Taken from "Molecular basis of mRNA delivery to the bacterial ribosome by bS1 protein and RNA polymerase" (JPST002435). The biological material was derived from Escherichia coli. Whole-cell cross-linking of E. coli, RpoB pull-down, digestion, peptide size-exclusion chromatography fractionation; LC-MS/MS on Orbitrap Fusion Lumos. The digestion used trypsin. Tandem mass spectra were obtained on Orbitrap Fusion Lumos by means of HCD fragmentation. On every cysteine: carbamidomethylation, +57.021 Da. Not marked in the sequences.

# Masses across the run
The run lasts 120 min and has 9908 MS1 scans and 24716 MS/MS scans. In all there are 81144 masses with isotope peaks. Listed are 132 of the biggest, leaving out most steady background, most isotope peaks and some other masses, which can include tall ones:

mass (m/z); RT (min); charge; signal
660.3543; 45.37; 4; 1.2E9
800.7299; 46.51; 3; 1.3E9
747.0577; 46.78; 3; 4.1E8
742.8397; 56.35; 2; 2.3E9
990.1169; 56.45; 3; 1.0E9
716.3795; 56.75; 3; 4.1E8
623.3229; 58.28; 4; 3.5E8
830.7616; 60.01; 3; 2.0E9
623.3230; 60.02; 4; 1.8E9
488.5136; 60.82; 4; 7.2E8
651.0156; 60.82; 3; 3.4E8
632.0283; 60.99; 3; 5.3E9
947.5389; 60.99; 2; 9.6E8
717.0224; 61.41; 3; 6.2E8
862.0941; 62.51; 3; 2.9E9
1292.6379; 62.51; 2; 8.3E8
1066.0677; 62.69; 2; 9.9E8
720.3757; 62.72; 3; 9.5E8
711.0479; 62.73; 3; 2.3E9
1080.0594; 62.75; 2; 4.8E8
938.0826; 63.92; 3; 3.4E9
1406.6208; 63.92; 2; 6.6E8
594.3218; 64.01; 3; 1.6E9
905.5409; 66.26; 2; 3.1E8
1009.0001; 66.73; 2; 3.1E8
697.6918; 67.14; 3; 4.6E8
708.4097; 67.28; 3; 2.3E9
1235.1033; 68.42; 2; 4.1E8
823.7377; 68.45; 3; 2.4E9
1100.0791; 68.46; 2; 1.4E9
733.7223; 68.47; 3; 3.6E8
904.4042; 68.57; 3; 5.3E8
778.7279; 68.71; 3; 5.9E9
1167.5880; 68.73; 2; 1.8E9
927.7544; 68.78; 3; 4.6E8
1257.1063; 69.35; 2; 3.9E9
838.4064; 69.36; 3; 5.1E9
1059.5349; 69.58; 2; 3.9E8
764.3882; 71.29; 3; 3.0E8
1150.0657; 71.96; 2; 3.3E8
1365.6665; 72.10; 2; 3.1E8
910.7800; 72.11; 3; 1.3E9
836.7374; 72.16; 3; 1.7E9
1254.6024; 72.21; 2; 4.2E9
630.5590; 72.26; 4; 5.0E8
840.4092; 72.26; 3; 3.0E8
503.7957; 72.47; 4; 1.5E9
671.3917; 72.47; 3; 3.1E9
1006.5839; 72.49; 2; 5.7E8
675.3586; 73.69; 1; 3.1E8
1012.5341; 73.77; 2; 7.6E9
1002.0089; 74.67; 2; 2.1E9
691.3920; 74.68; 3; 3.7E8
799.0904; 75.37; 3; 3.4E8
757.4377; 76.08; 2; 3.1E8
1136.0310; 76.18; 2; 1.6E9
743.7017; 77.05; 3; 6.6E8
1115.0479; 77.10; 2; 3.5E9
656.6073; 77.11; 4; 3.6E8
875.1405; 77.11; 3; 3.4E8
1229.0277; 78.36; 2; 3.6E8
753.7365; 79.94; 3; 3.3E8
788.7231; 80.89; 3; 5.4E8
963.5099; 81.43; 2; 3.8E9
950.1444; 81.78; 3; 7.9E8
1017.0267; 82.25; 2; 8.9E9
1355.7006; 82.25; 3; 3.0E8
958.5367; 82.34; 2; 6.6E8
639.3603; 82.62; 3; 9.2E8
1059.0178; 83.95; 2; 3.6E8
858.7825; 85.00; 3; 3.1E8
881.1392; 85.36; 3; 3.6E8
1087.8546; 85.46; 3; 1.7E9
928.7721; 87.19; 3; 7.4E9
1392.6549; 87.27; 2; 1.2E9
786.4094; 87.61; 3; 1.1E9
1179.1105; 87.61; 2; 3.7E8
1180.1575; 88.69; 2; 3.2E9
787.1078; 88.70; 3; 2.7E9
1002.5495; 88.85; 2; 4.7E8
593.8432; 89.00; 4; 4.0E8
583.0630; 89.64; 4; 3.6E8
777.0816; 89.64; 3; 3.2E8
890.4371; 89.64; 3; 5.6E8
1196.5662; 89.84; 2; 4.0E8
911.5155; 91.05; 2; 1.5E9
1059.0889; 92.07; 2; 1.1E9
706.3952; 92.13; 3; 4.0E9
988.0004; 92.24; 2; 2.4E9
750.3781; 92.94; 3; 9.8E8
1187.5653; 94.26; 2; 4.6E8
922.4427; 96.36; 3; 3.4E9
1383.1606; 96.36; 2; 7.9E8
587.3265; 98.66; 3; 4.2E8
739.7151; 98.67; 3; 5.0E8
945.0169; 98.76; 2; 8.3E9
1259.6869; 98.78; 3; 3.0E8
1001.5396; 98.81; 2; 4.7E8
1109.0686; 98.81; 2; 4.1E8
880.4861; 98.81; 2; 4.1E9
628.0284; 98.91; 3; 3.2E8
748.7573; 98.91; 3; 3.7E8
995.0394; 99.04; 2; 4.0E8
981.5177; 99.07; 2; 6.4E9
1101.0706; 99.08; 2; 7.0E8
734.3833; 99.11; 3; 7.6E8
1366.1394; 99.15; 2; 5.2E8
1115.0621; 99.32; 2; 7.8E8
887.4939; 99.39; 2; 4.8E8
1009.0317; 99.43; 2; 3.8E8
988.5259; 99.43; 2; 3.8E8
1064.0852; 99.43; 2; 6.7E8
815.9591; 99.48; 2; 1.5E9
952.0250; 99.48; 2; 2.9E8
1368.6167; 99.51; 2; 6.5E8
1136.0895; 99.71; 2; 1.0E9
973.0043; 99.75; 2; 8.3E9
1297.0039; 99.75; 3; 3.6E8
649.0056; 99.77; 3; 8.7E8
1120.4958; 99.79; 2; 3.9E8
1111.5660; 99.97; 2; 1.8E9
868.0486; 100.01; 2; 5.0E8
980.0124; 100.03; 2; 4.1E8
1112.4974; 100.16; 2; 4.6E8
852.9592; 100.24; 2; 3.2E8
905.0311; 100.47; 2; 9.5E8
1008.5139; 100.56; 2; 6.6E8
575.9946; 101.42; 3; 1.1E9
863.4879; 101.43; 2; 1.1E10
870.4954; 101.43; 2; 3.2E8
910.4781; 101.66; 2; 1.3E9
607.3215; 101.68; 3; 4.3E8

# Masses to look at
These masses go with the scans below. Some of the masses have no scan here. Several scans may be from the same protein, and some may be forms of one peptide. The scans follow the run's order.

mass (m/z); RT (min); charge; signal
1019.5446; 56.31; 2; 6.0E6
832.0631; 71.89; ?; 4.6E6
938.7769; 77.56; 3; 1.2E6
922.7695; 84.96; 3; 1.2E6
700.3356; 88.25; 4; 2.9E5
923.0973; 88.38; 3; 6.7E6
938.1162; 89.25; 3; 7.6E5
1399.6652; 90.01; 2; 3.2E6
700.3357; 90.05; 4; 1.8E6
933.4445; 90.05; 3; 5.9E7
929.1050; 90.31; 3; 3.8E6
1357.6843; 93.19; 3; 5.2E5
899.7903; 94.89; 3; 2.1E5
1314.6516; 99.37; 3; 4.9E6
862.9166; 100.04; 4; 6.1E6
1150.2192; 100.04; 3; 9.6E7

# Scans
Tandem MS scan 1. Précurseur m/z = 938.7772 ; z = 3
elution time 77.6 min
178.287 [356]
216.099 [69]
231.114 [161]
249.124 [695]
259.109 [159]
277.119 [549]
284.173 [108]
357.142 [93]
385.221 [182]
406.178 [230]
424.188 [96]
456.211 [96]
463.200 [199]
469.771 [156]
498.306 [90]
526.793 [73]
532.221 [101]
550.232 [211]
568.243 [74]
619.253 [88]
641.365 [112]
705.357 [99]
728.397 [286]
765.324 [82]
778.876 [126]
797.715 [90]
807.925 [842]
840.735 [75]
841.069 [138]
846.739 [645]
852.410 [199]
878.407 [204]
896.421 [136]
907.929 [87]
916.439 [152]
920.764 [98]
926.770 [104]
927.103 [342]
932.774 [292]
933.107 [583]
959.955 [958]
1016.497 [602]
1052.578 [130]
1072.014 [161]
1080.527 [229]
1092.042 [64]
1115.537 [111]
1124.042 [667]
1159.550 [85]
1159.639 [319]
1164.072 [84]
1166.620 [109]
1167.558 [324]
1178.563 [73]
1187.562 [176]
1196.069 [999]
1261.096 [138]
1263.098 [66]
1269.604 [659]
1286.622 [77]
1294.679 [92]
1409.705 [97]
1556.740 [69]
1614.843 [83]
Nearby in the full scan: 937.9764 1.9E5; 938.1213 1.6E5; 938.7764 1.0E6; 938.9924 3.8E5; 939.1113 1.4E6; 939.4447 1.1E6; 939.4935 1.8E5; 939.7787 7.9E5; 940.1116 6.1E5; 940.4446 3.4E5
Ion assignments:
216.099 internal-SQ
249.124 a2
259.109 b2-18
277.119 b2
284.173 y2
385.221 y3
406.178 b3-18
424.188 b3
463.200 b4-18
469.771 y8^2+
498.306 y4
526.793 y9^2+
550.232 b5-18
568.243 b5
641.365 y5
705.357 y12^2+
728.397 y6
765.324 b7-18
778.876 y13^2+
797.715 y21^3+
846.739 y22^3+
852.410 y14^2+
878.407 b8-18
896.421 b8
907.929 y15-17^2+
916.439 y15^2+
932.774 parent-18^3+
933.107 parent-17^3+
959.955 y16^2+
1016.497 y17^2+
1052.578 y9
1072.014 y18-17^2+
1080.527 y18^2+
1092.042 y19-64^2+
1115.537 y19-17^2+
1124.042 y19^2+
1164.072 y21-64^2+
1166.620 y10
1167.558 y20^2+
1187.562 y21-17^2+
1196.069 y21^2+
1261.096 y22-17^2+
1269.604 y22^2+
1294.679 y11
1409.705 y12
1556.740 y13
Call: EFFGSSQLSQFM[Oxidation]DQNNPLSE[Methyl]ITHK
P(correct): 90%
Could also be: none found
From: DNA-directed RNA polymerase subunit beta (rpoB, P0A8V4)

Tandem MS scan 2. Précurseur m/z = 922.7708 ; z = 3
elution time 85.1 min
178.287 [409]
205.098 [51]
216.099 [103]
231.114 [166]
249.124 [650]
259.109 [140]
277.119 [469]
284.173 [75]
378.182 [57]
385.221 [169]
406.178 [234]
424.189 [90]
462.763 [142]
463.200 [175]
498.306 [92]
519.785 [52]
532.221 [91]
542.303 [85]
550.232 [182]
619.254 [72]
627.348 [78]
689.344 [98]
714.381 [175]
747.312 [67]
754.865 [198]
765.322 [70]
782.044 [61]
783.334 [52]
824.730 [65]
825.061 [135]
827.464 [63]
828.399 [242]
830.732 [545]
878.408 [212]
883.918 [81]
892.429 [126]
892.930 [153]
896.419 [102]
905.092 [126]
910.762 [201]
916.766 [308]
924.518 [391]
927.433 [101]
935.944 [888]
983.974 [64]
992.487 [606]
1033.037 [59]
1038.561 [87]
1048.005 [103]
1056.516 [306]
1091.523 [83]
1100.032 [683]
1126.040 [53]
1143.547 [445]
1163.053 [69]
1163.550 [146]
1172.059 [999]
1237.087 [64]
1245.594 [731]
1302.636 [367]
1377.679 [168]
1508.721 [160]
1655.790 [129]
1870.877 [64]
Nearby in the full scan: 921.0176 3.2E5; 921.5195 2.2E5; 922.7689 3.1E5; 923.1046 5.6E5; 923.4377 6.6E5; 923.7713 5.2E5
Relative to scan 1, this peptide measures about 48.02 Da lighter. Shared peaks include that scan's b2, b3, b8, y2, y3 and y4. Shifted by that mass, divided by the ion's charge: that scan's y13 to 1508.721, y13^2+ to 754.865, y14^2+ to 828.399, y15^2+ to 892.429, y16^2+ to 935.944.
Ion assignments:
205.098 internal-FG
216.099 internal-SQ
249.124 a2
259.109 b2-18
277.119 b2
284.173 y2
385.221 y3
406.178 b3-18
424.189 b3
462.763 y8^2+
463.200 b4-18
498.306 y4
519.785 y9^2+
550.232 b5-18
627.348 y5
689.344 y12^2+
714.381 y6
754.865 y13^2+
765.322 b7-18
783.334 b7
827.464 y7
828.399 y14^2+
830.732 y22^3+
878.408 b8-18
883.918 y15-17^2+
892.429 y15^2+
892.930 y15^2+ isotope
896.419 b8
916.766 parent-18^3+
924.518 y8
927.433 y16-17^2+
935.944 y16^2+
983.974 y17-17^2+
992.487 y17^2+
1038.561 y9
1048.005 y18-17^2+
1056.516 y18^2+
1091.523 y19-17^2+
1100.032 y19^2+
1143.547 y20^2+
1163.053 y21-18^2+
1163.550 y21-17^2+
1172.059 y21^2+
1237.087 y22-17^2+
1245.594 y22^2+
1377.679 y12
1508.721 y13
1655.790 y14
1870.877 y16
Call: EFFGSSQLSQFMD[Dehydrated]QNNPLSEITHK
P(correct): 85%
Could also be: none found
From: DNA-directed RNA polymerase subunit beta (rpoB, P0A8V4)

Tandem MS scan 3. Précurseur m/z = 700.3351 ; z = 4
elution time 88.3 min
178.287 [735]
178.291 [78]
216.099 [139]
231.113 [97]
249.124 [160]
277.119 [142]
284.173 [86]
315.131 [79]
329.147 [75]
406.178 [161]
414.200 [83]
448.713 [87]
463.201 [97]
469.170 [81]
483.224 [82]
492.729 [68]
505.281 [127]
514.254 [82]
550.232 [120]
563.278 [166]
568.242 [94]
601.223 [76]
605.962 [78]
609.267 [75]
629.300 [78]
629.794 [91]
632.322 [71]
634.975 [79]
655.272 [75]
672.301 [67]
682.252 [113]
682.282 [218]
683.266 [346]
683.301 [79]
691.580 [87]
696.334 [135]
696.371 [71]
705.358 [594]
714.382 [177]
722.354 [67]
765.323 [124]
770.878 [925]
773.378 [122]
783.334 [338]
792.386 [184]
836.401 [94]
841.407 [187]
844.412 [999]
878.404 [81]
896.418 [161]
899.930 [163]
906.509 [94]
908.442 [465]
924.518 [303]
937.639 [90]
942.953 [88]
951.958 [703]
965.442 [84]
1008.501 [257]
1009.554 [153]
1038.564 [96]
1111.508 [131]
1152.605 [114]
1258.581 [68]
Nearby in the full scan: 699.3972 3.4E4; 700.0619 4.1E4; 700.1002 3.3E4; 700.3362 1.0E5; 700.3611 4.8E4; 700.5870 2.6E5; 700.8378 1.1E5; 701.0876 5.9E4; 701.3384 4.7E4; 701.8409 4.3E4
Ion assignments: -
Call: unknown

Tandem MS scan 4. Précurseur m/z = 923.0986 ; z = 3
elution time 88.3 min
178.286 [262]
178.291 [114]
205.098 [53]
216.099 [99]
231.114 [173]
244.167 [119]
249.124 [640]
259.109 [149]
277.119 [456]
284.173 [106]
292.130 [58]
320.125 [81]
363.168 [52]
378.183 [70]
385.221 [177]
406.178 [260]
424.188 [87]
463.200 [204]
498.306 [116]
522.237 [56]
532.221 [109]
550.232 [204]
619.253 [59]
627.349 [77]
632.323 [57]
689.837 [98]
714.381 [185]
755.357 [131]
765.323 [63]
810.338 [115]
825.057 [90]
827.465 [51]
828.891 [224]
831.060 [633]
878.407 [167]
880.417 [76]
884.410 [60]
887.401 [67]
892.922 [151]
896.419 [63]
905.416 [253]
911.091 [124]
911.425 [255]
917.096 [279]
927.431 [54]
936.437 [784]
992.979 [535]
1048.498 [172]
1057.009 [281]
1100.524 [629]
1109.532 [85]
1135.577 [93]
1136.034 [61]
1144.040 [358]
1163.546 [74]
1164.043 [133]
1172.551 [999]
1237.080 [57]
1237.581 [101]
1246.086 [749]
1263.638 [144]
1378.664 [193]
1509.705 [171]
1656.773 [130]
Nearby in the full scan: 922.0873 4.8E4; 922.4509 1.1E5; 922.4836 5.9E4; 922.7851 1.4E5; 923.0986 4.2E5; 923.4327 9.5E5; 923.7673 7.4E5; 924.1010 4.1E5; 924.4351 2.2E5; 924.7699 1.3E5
Ion assignments:
205.098 internal-FG
216.099 internal-SQ
249.124 a2
259.109 b2-18
277.119 b2
284.173 y2
292.130 internal-FGS
363.168 internal-SQF
385.221 y3
406.178 b3-18
424.188 b3
463.200 b4-18
498.306 y4
550.232 b5-18
627.349 y5
632.323 y11^2+
689.837 y12^2+
714.381 y6
755.357 y13^2+
765.323 b7-18
827.465 y7
828.891 y14^2+
831.060 y22^3+
878.407 b8-18
884.410 y15-17^2+
892.922 y15^2+
896.419 b8
917.096 parent-18^3+
927.431 y16-18^2+
936.437 y16^2+
992.979 y17^2+
1048.498 y18-17^2+
1057.009 y18^2+
1100.524 y19^2+
1135.577 y10
1144.040 y20^2+
1163.546 y21-18^2+
1164.043 y21-17^2+
1172.551 y21^2+
1237.080 y22-18^2+
1237.581 y22-17^2+
1246.086 y22^2+
1263.638 y11
1378.664 y12
1509.705 y13
1656.773 y14
Call: EFFGSSQLSQFMDQN[Ammonia-loss]NPLSEITHK
P(correct): 35%
Could also be: EFFGSSQLSQFMDQNN[Ammonia-loss]PLSEITHK - 35%; EFFGSSQLSQFMDQ[Ammonia-loss]NNPLSEITHK - 5%
Localization is not certain.
From: DNA-directed RNA polymerase subunit beta (rpoB, P0A8V4), if the peptide is right

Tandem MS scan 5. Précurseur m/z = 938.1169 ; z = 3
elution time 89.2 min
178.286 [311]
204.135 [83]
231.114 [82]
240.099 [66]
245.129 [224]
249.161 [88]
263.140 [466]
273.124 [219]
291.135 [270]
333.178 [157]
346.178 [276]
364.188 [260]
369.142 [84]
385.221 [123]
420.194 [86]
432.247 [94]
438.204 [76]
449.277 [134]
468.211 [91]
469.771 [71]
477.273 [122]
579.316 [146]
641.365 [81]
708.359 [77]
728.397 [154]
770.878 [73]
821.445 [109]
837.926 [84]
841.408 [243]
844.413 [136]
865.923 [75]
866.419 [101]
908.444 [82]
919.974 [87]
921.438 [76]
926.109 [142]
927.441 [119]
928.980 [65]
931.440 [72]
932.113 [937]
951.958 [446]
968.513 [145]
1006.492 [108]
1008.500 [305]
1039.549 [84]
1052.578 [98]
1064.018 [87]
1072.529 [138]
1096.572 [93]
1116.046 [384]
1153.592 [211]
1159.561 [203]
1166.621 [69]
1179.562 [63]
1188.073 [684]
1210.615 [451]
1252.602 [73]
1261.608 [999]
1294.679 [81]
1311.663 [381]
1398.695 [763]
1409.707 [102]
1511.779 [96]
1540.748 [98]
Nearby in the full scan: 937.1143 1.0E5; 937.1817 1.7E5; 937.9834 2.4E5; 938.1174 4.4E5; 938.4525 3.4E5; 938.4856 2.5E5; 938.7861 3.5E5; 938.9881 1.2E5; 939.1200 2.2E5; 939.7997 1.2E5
Relative to scan 1, the neutral mass is about 1.98 Da lighter. Recurring here: that scan's y3, y5, y6, y8^2+, y9, y10, y11 and y12.
Ion assignments:
263.140 a2
273.124 b2-18
291.135 b2
385.221 y3
420.194 b3-18
438.204 b3
469.771 y8^2+
641.365 y5
728.397 y6
770.878 y13^2+
841.408 y22^3+
844.413 y14^2+
908.444 y15^2+
932.113 parent-18^3+
951.958 y16^2+
1008.500 y17^2+
1052.578 y9
1064.018 y18-17^2+
1072.529 y18^2+
1116.046 y19^2+
1159.561 y20^2+
1166.621 y10
1179.562 y21-17^2+
1188.073 y21^2+
1252.602 y22-18^2+
1261.608 y22^2+
1294.679 y11
1409.707 y12
1540.748 y13
Call: E[Methyl]FFGSSQLSQFMDQNNPLSE[Methyl]ITHK
P(correct): 90%
Could also be: none found
From: DNA-directed RNA polymerase subunit beta (rpoB, P0A8V4)

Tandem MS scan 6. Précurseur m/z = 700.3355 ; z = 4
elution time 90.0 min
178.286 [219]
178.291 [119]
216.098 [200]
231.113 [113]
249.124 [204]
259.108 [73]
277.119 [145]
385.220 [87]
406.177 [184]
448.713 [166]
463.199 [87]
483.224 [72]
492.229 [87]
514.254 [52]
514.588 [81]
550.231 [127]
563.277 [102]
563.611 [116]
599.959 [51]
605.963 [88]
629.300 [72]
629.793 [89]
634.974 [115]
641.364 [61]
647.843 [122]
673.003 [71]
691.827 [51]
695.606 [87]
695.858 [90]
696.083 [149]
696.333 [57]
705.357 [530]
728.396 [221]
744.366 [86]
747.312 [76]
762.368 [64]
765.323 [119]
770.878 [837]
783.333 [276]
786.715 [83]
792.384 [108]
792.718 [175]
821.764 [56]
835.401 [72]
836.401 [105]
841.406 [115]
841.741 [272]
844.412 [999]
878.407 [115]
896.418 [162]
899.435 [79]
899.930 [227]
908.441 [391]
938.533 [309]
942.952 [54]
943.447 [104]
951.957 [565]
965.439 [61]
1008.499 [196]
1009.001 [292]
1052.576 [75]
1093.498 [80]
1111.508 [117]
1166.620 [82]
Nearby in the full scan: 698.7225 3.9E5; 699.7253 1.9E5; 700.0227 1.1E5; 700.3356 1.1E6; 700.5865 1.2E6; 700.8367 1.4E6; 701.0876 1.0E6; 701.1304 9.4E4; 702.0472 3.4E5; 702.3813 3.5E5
Compared with scan 5, this peptide measures about 14.02 Da lighter. Shared peaks include that scan's y9, y10, y13^2+, y14^2+, y15^2+, y16^2+, y17^2+ and y22^3+. Moved by the same mass: that scan's b2 to 277.119.
Ion assignments:
216.098 internal-SQ
249.124 a2
259.108 b2-18
277.119 b2
385.220 y3
406.177 b3-18
463.199 b4-18
514.254 y13^3+
514.588 y13^3+ isotope
550.231 b5-18
563.277 y14^3+
563.611 y14^3+ isotope
605.963 y15^3+
634.974 y16^3+
641.364 y5
647.843 y11^2+
696.083 parent-17^4+
696.333 parent-17^4+ isotope
705.357 y12^2+
728.396 y6
744.366 y19^3+
762.368 y13-17^2+
765.323 b7-18
770.878 y13^2+
783.333 b7
792.384 y21^3+
792.718 y21^3+ isotope
835.401 y14-18^2+
841.406 y22^3+
841.741 y22^3+ isotope
844.412 y14^2+
878.407 b8-18
896.418 b8
899.435 y15-18^2+
899.930 y15-17^2+
908.441 y15^2+
938.533 y8
942.952 y16-18^2+
943.447 y16-17^2+
951.957 y16^2+
965.439 b9-18
1008.499 y17^2+
1009.001 y17^2+ isotope
1052.576 y9
1093.498 b10-18
1111.508 b10
1166.620 y10
Call: EFFGSSQLSQFMDQNNPLSE[Methyl]ITHK
P(correct): 85%
Could also be: none found
From: DNA-directed RNA polymerase subunit beta (rpoB, P0A8V4)

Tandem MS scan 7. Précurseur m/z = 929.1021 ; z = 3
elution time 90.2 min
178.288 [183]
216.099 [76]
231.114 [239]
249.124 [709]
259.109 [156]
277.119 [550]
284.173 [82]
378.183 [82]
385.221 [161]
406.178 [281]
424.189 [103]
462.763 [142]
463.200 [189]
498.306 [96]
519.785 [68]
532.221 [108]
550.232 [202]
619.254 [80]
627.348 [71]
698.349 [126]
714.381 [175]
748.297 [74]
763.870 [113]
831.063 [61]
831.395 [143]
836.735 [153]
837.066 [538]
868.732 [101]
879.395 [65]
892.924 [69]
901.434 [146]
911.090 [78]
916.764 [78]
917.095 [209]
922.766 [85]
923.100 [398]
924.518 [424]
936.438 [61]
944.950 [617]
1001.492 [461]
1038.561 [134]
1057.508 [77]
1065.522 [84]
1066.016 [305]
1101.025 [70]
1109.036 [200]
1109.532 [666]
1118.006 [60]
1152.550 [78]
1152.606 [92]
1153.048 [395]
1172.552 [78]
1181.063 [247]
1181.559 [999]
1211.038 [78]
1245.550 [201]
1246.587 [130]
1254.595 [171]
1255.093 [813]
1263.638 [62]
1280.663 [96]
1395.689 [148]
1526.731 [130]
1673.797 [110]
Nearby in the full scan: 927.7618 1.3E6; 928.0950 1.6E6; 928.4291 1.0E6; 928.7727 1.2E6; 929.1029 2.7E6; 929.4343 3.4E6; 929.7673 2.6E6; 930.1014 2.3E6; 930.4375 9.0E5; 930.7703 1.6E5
Relative to scan 6, the neutral mass is about 13.03 Da lighter. Shared peaks include scan 6's b2 and y3. Shifted by that mass, divided by the ion's charge: scan 6's y22^3+ to 837.066.
Ion assignments:
216.099 internal-SQ
249.124 a2
259.109 b2-18
277.119 b2
284.173 y2
385.221 y3
406.178 b3-18
424.189 b3
462.763 y8^2+
463.200 b4-18
498.306 y4
519.785 y9^2+
550.232 b5-18
627.348 y5
698.349 y12^2+
714.381 y6
763.870 y13^2+
837.066 y22^3+
879.395 b8-18
892.924 y15-17^2+
901.434 y15^2+
923.100 parent-18^3+
924.518 y8
936.438 y16-17^2+
944.950 y16^2+
1001.492 y17^2+
1038.561 y9
1057.508 y18-17^2+
1066.016 y18^2+
1101.025 y19-17^2+
1109.532 y19^2+
1152.606 y10
1153.048 y20^2+
1172.552 y21-18^2+
1181.559 y21^2+
1246.587 y22-17^2+
1255.093 y22^2+
1263.638 y11-17
1280.663 y11
1395.689 y12
1526.731 y13
1673.797 y14
Call: EFFGSSQ[Deamidated]LSQFMDQNNPLSEITHK
P(correct): 98%
Could also be: none found
From: DNA-directed RNA polymerase subunit beta (rpoB, P0A8V4)

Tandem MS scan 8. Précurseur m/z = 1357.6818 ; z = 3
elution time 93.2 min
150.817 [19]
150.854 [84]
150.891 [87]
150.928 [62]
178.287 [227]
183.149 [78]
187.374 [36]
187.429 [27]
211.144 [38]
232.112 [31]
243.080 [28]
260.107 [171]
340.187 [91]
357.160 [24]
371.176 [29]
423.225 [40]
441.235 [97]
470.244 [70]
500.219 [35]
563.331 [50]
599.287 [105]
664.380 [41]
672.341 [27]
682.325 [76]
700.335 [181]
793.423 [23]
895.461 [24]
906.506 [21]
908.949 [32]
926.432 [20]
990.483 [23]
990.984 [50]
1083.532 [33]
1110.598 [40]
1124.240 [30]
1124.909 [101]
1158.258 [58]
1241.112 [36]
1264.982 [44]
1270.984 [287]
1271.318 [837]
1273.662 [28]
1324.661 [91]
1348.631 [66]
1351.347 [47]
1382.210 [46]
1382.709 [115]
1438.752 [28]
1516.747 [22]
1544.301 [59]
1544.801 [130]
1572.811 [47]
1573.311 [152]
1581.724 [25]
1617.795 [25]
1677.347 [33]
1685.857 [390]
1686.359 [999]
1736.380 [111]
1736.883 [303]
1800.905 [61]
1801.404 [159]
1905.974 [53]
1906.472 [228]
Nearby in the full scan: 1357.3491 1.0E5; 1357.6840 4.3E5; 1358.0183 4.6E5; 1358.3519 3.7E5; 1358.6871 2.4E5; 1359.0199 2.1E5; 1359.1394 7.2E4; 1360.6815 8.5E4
Ion assignments:
232.112 a2
260.107 b2
340.187 internal-PIE
357.160 b3
371.176 internal-CPI
441.235 internal-PIET
470.244 b4
500.219 internal-CPIE
563.331 y4
599.287 b5
664.380 y5
672.341 a6
682.325 b6-18
700.335 b6
793.423 y6
906.506 y7
908.949 y15^2+
926.432 b8
990.483 y16^2+
990.984 y16^2+ isotope
1083.532 y18^2+
1110.598 y9
1270.984 y34^3+
1271.318 y34^3+ isotope
1273.662 y10
1351.347 parent-18^3+
1382.210 y24^2+
1382.709 y24^2+ isotope
1438.752 y25^2+
1516.747 y12
1544.301 y27^2+
1544.801 y27^2+ isotope
1572.811 y28^2+
1573.311 y28^2+ isotope
1617.795 y13
1677.347 y30-17^2+
1685.857 y30^2+
1686.359 y30^2+ isotope
1736.380 y31^2+
1736.883 y31^2+ isotope
1800.905 y32^2+
1801.404 y32^2+ isotope
1905.974 y34^2+
1906.472 y34^2+ isotope
Call: VCPIETPEGPNIGLINSLSVYAQTNEYGFLETPYRK at M+1
P(correct): 75%
Could also be: VCPIETPEGPN[Deamidated]IGLINSLSVYAQTNEYGFLETPYRK - 10%
Either deamidation, or the instrument picked a heavier isotope.
From: DNA-directed RNA polymerase subunit beta (rpoB, P0A8V4)

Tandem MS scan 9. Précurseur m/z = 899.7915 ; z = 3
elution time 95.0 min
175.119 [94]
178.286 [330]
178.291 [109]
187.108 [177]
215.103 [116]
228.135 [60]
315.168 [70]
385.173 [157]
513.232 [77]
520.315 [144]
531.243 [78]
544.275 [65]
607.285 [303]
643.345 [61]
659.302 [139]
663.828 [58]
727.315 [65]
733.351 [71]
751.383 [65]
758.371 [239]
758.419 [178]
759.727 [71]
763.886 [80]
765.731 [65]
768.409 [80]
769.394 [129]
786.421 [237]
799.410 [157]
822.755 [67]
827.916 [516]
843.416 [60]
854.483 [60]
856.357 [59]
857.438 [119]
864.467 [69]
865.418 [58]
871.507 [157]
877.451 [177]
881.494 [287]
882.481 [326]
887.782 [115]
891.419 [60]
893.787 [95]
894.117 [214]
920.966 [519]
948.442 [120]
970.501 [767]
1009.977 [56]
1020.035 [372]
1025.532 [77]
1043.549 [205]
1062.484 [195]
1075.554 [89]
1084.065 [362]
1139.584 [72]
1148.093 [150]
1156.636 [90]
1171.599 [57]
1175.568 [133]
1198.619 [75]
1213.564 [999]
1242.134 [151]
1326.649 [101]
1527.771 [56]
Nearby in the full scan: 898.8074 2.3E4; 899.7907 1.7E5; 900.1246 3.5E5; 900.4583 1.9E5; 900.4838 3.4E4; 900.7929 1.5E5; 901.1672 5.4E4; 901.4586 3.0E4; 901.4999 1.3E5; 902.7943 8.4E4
Ion assignments:
175.119 y1
187.108 a2
215.103 b2
228.135 internal-QV
315.168 internal-SVGA
385.173 b4-18
513.232 b5-18
531.243 b5
607.285 y10^2+
659.302 b6
663.828 y11^2+
727.315 y6
758.371 b7
763.886 y13^2+
799.410 y14^2+
827.916 y15^2+
856.357 y7
857.438 b8
877.451 y16^2+
893.787 parent-18^3+
894.117 parent-17^3+
920.966 y17^2+
970.501 y18^2+
1020.035 y19^2+
1025.532 b10-18
1043.549 b10
1075.554 y20-17^2+
1084.065 y20^2+
1139.584 y21-17^2+
1148.093 y21^2+
1171.599 b12
1198.619 y22^2+
1213.564 y10
1242.134 y23^2+
1326.649 y11
Call: DVSTQQVVSVGASLIPFLEHDDANR
P(correct): 99%
Could also be: none found
From: DNA-directed RNA polymerase subunit beta (rpoB, P0A8V4)

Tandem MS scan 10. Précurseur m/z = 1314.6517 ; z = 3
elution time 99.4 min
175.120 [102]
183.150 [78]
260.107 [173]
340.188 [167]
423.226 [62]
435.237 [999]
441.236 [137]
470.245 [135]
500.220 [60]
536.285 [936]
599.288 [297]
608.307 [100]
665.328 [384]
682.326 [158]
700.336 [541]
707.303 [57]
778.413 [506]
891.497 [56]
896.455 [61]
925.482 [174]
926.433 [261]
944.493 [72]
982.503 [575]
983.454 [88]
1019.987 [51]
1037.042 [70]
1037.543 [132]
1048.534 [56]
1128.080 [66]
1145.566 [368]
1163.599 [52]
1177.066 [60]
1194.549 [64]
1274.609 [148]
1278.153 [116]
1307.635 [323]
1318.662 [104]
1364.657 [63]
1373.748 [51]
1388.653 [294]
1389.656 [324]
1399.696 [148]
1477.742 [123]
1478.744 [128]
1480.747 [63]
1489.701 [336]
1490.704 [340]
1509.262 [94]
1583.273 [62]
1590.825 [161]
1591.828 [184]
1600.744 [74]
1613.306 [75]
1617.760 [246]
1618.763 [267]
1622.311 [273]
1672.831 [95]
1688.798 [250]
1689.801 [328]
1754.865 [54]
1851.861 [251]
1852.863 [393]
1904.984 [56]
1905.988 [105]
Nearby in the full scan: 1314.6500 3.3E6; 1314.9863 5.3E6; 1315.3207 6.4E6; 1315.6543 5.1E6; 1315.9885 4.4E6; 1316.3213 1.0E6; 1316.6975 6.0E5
Ion assignments:
175.120 y1
260.107 b2
340.188 internal-PIE
435.237 y3
441.236 internal-PIET
470.245 b4
500.220 internal-CPIE
536.285 y4
599.288 b5
608.307 internal-PEGPNI
665.328 y5
682.326 b6-18
700.336 b6
778.413 y6
925.482 y7
926.433 b8
982.503 y8
983.454 b9
1145.566 y9
1194.549 b11
1274.609 y10
1307.635 b12
1364.657 b13
1388.653 y11
1389.656 y11 isotope
1477.742 b14
1478.744 b14 isotope
1489.701 y12
1490.704 y12 isotope
1590.825 b15
1591.828 b15 isotope
1600.744 y13-17
1613.306 y29-17^2+
1617.760 y13
1618.763 y13 isotope
1688.798 y14
1689.801 y14 isotope
1851.861 y15
1852.863 y15 isotope
1904.984 b18
1905.988 b18 isotope
Call: VCPIETPEGPNIGLINSLSVYAQTNEYGFLETPYR
P(correct): 99%
Could also be: none found
From: DNA-directed RNA polymerase subunit beta (rpoB, P0A8V4)

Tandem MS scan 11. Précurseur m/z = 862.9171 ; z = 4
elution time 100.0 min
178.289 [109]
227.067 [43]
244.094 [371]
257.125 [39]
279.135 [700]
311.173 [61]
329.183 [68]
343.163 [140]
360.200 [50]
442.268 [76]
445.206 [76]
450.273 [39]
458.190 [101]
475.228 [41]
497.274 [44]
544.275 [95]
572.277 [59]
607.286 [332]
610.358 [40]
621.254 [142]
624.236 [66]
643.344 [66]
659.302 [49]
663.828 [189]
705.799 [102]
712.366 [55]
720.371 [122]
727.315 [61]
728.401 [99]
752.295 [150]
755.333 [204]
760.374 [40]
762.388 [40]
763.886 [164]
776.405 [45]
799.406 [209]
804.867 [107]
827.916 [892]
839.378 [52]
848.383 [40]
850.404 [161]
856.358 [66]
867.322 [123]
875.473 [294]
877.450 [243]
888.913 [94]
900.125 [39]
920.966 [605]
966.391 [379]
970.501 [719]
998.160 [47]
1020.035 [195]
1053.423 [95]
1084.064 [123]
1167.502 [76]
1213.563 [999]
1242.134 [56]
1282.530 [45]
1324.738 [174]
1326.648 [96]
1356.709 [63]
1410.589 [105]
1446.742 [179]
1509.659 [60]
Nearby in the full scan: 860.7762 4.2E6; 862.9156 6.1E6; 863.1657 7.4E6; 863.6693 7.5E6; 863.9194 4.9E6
Against scan 9, this peptide measures about 751.29 Da heavier. Recurring here: that scan's y14^2+, y15^2+, y16^2+, y17^2+, y18^2+, y19^2+, y20^2+ and y23^2+. Shifted by that mass: that scan's b2 to 966.391 (b8 here), b5 to 1282.530 (b11 here), b6 to 1410.589 (b12 here), b7 to 1509.659 (b13 here).
Ion assignments:
227.067 b2-17
244.094 b2
257.125 internal-QQ
329.183 internal-GASL
343.163 b3
360.200 y3
445.206 internal-STQQ
458.190 b4
475.228 y4
607.286 y10^2+
621.254 b5
663.828 y11^2+
720.371 y12^2+
727.315 y6
752.295 b6
763.886 y13^2+
799.406 y14^2+
827.916 y15^2+
856.358 y7
867.322 b7
877.450 y16^2+
920.966 y17^2+
966.391 b8
970.501 y18^2+
1020.035 y19^2+
1053.423 b9
1084.064 y20^2+
1213.563 y10
1242.134 y23^2+
1282.530 b11
1326.648 y11
1410.589 b12
1509.659 b13
Call: DQVDYMDVSTQQVVSVGASLIPFLEHDDANR
P(correct): 99%
Could also be: none found
From: DNA-directed RNA polymerase subunit beta (rpoB, P0A8V4)

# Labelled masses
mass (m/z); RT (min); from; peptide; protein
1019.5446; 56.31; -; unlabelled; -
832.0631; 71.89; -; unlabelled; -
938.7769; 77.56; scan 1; EFFGSSQLSQFM[Oxidation]DQNNPLSE[Methyl]ITHK; rpoB
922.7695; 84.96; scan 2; EFFGSSQLSQFMD[Dehydrated]QNNPLSEITHK; rpoB
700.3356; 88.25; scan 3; unlabelled; -
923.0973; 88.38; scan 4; EFFGSSQLSQFMDQN[Ammonia-loss]NPLSEITHK (only a guess); rpoB, if the peptide is right
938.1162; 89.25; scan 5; E[Methyl]FFGSSQLSQFMDQNNPLSE[Methyl]ITHK; rpoB
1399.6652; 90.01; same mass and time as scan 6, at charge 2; EFFGSSQLSQFMDQNNPLSE[Methyl]ITHK; rpoB
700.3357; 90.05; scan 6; EFFGSSQLSQFMDQNNPLSE[Methyl]ITHK; rpoB
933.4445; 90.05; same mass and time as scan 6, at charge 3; EFFGSSQLSQFMDQNNPLSE[Methyl]ITHK; rpoB
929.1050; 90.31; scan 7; EFFGSSQ[Deamidated]LSQFMDQNNPLSEITHK; rpoB
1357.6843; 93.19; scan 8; VCPIETPEGPNIGLINSLSVYAQTNEYGFLETPYRK at M+1 (uncertain); rpoB
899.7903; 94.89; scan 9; DVSTQQVVSVGASLIPFLEHDDANR; rpoB
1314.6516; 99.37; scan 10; VCPIETPEGPNIGLINSLSVYAQTNEYGFLETPYR; rpoB
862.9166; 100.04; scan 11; DQVDYMDVSTQQVVSVGASLIPFLEHDDANR; rpoB
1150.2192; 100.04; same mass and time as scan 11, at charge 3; DQVDYMDVSTQQVVSVGASLIPFLEHDDANR; rpoB

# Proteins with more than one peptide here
- Scans 1, 2, 5, 6, 7, 8, 9, 10 and 11: 5 peptides of DNA-directed RNA polymerase subunit beta (rpoB, P0A8V4). These scans cover residues 504-527, 558-593 and 648-678 of its 1342 residues. Scan 4 may belong here too.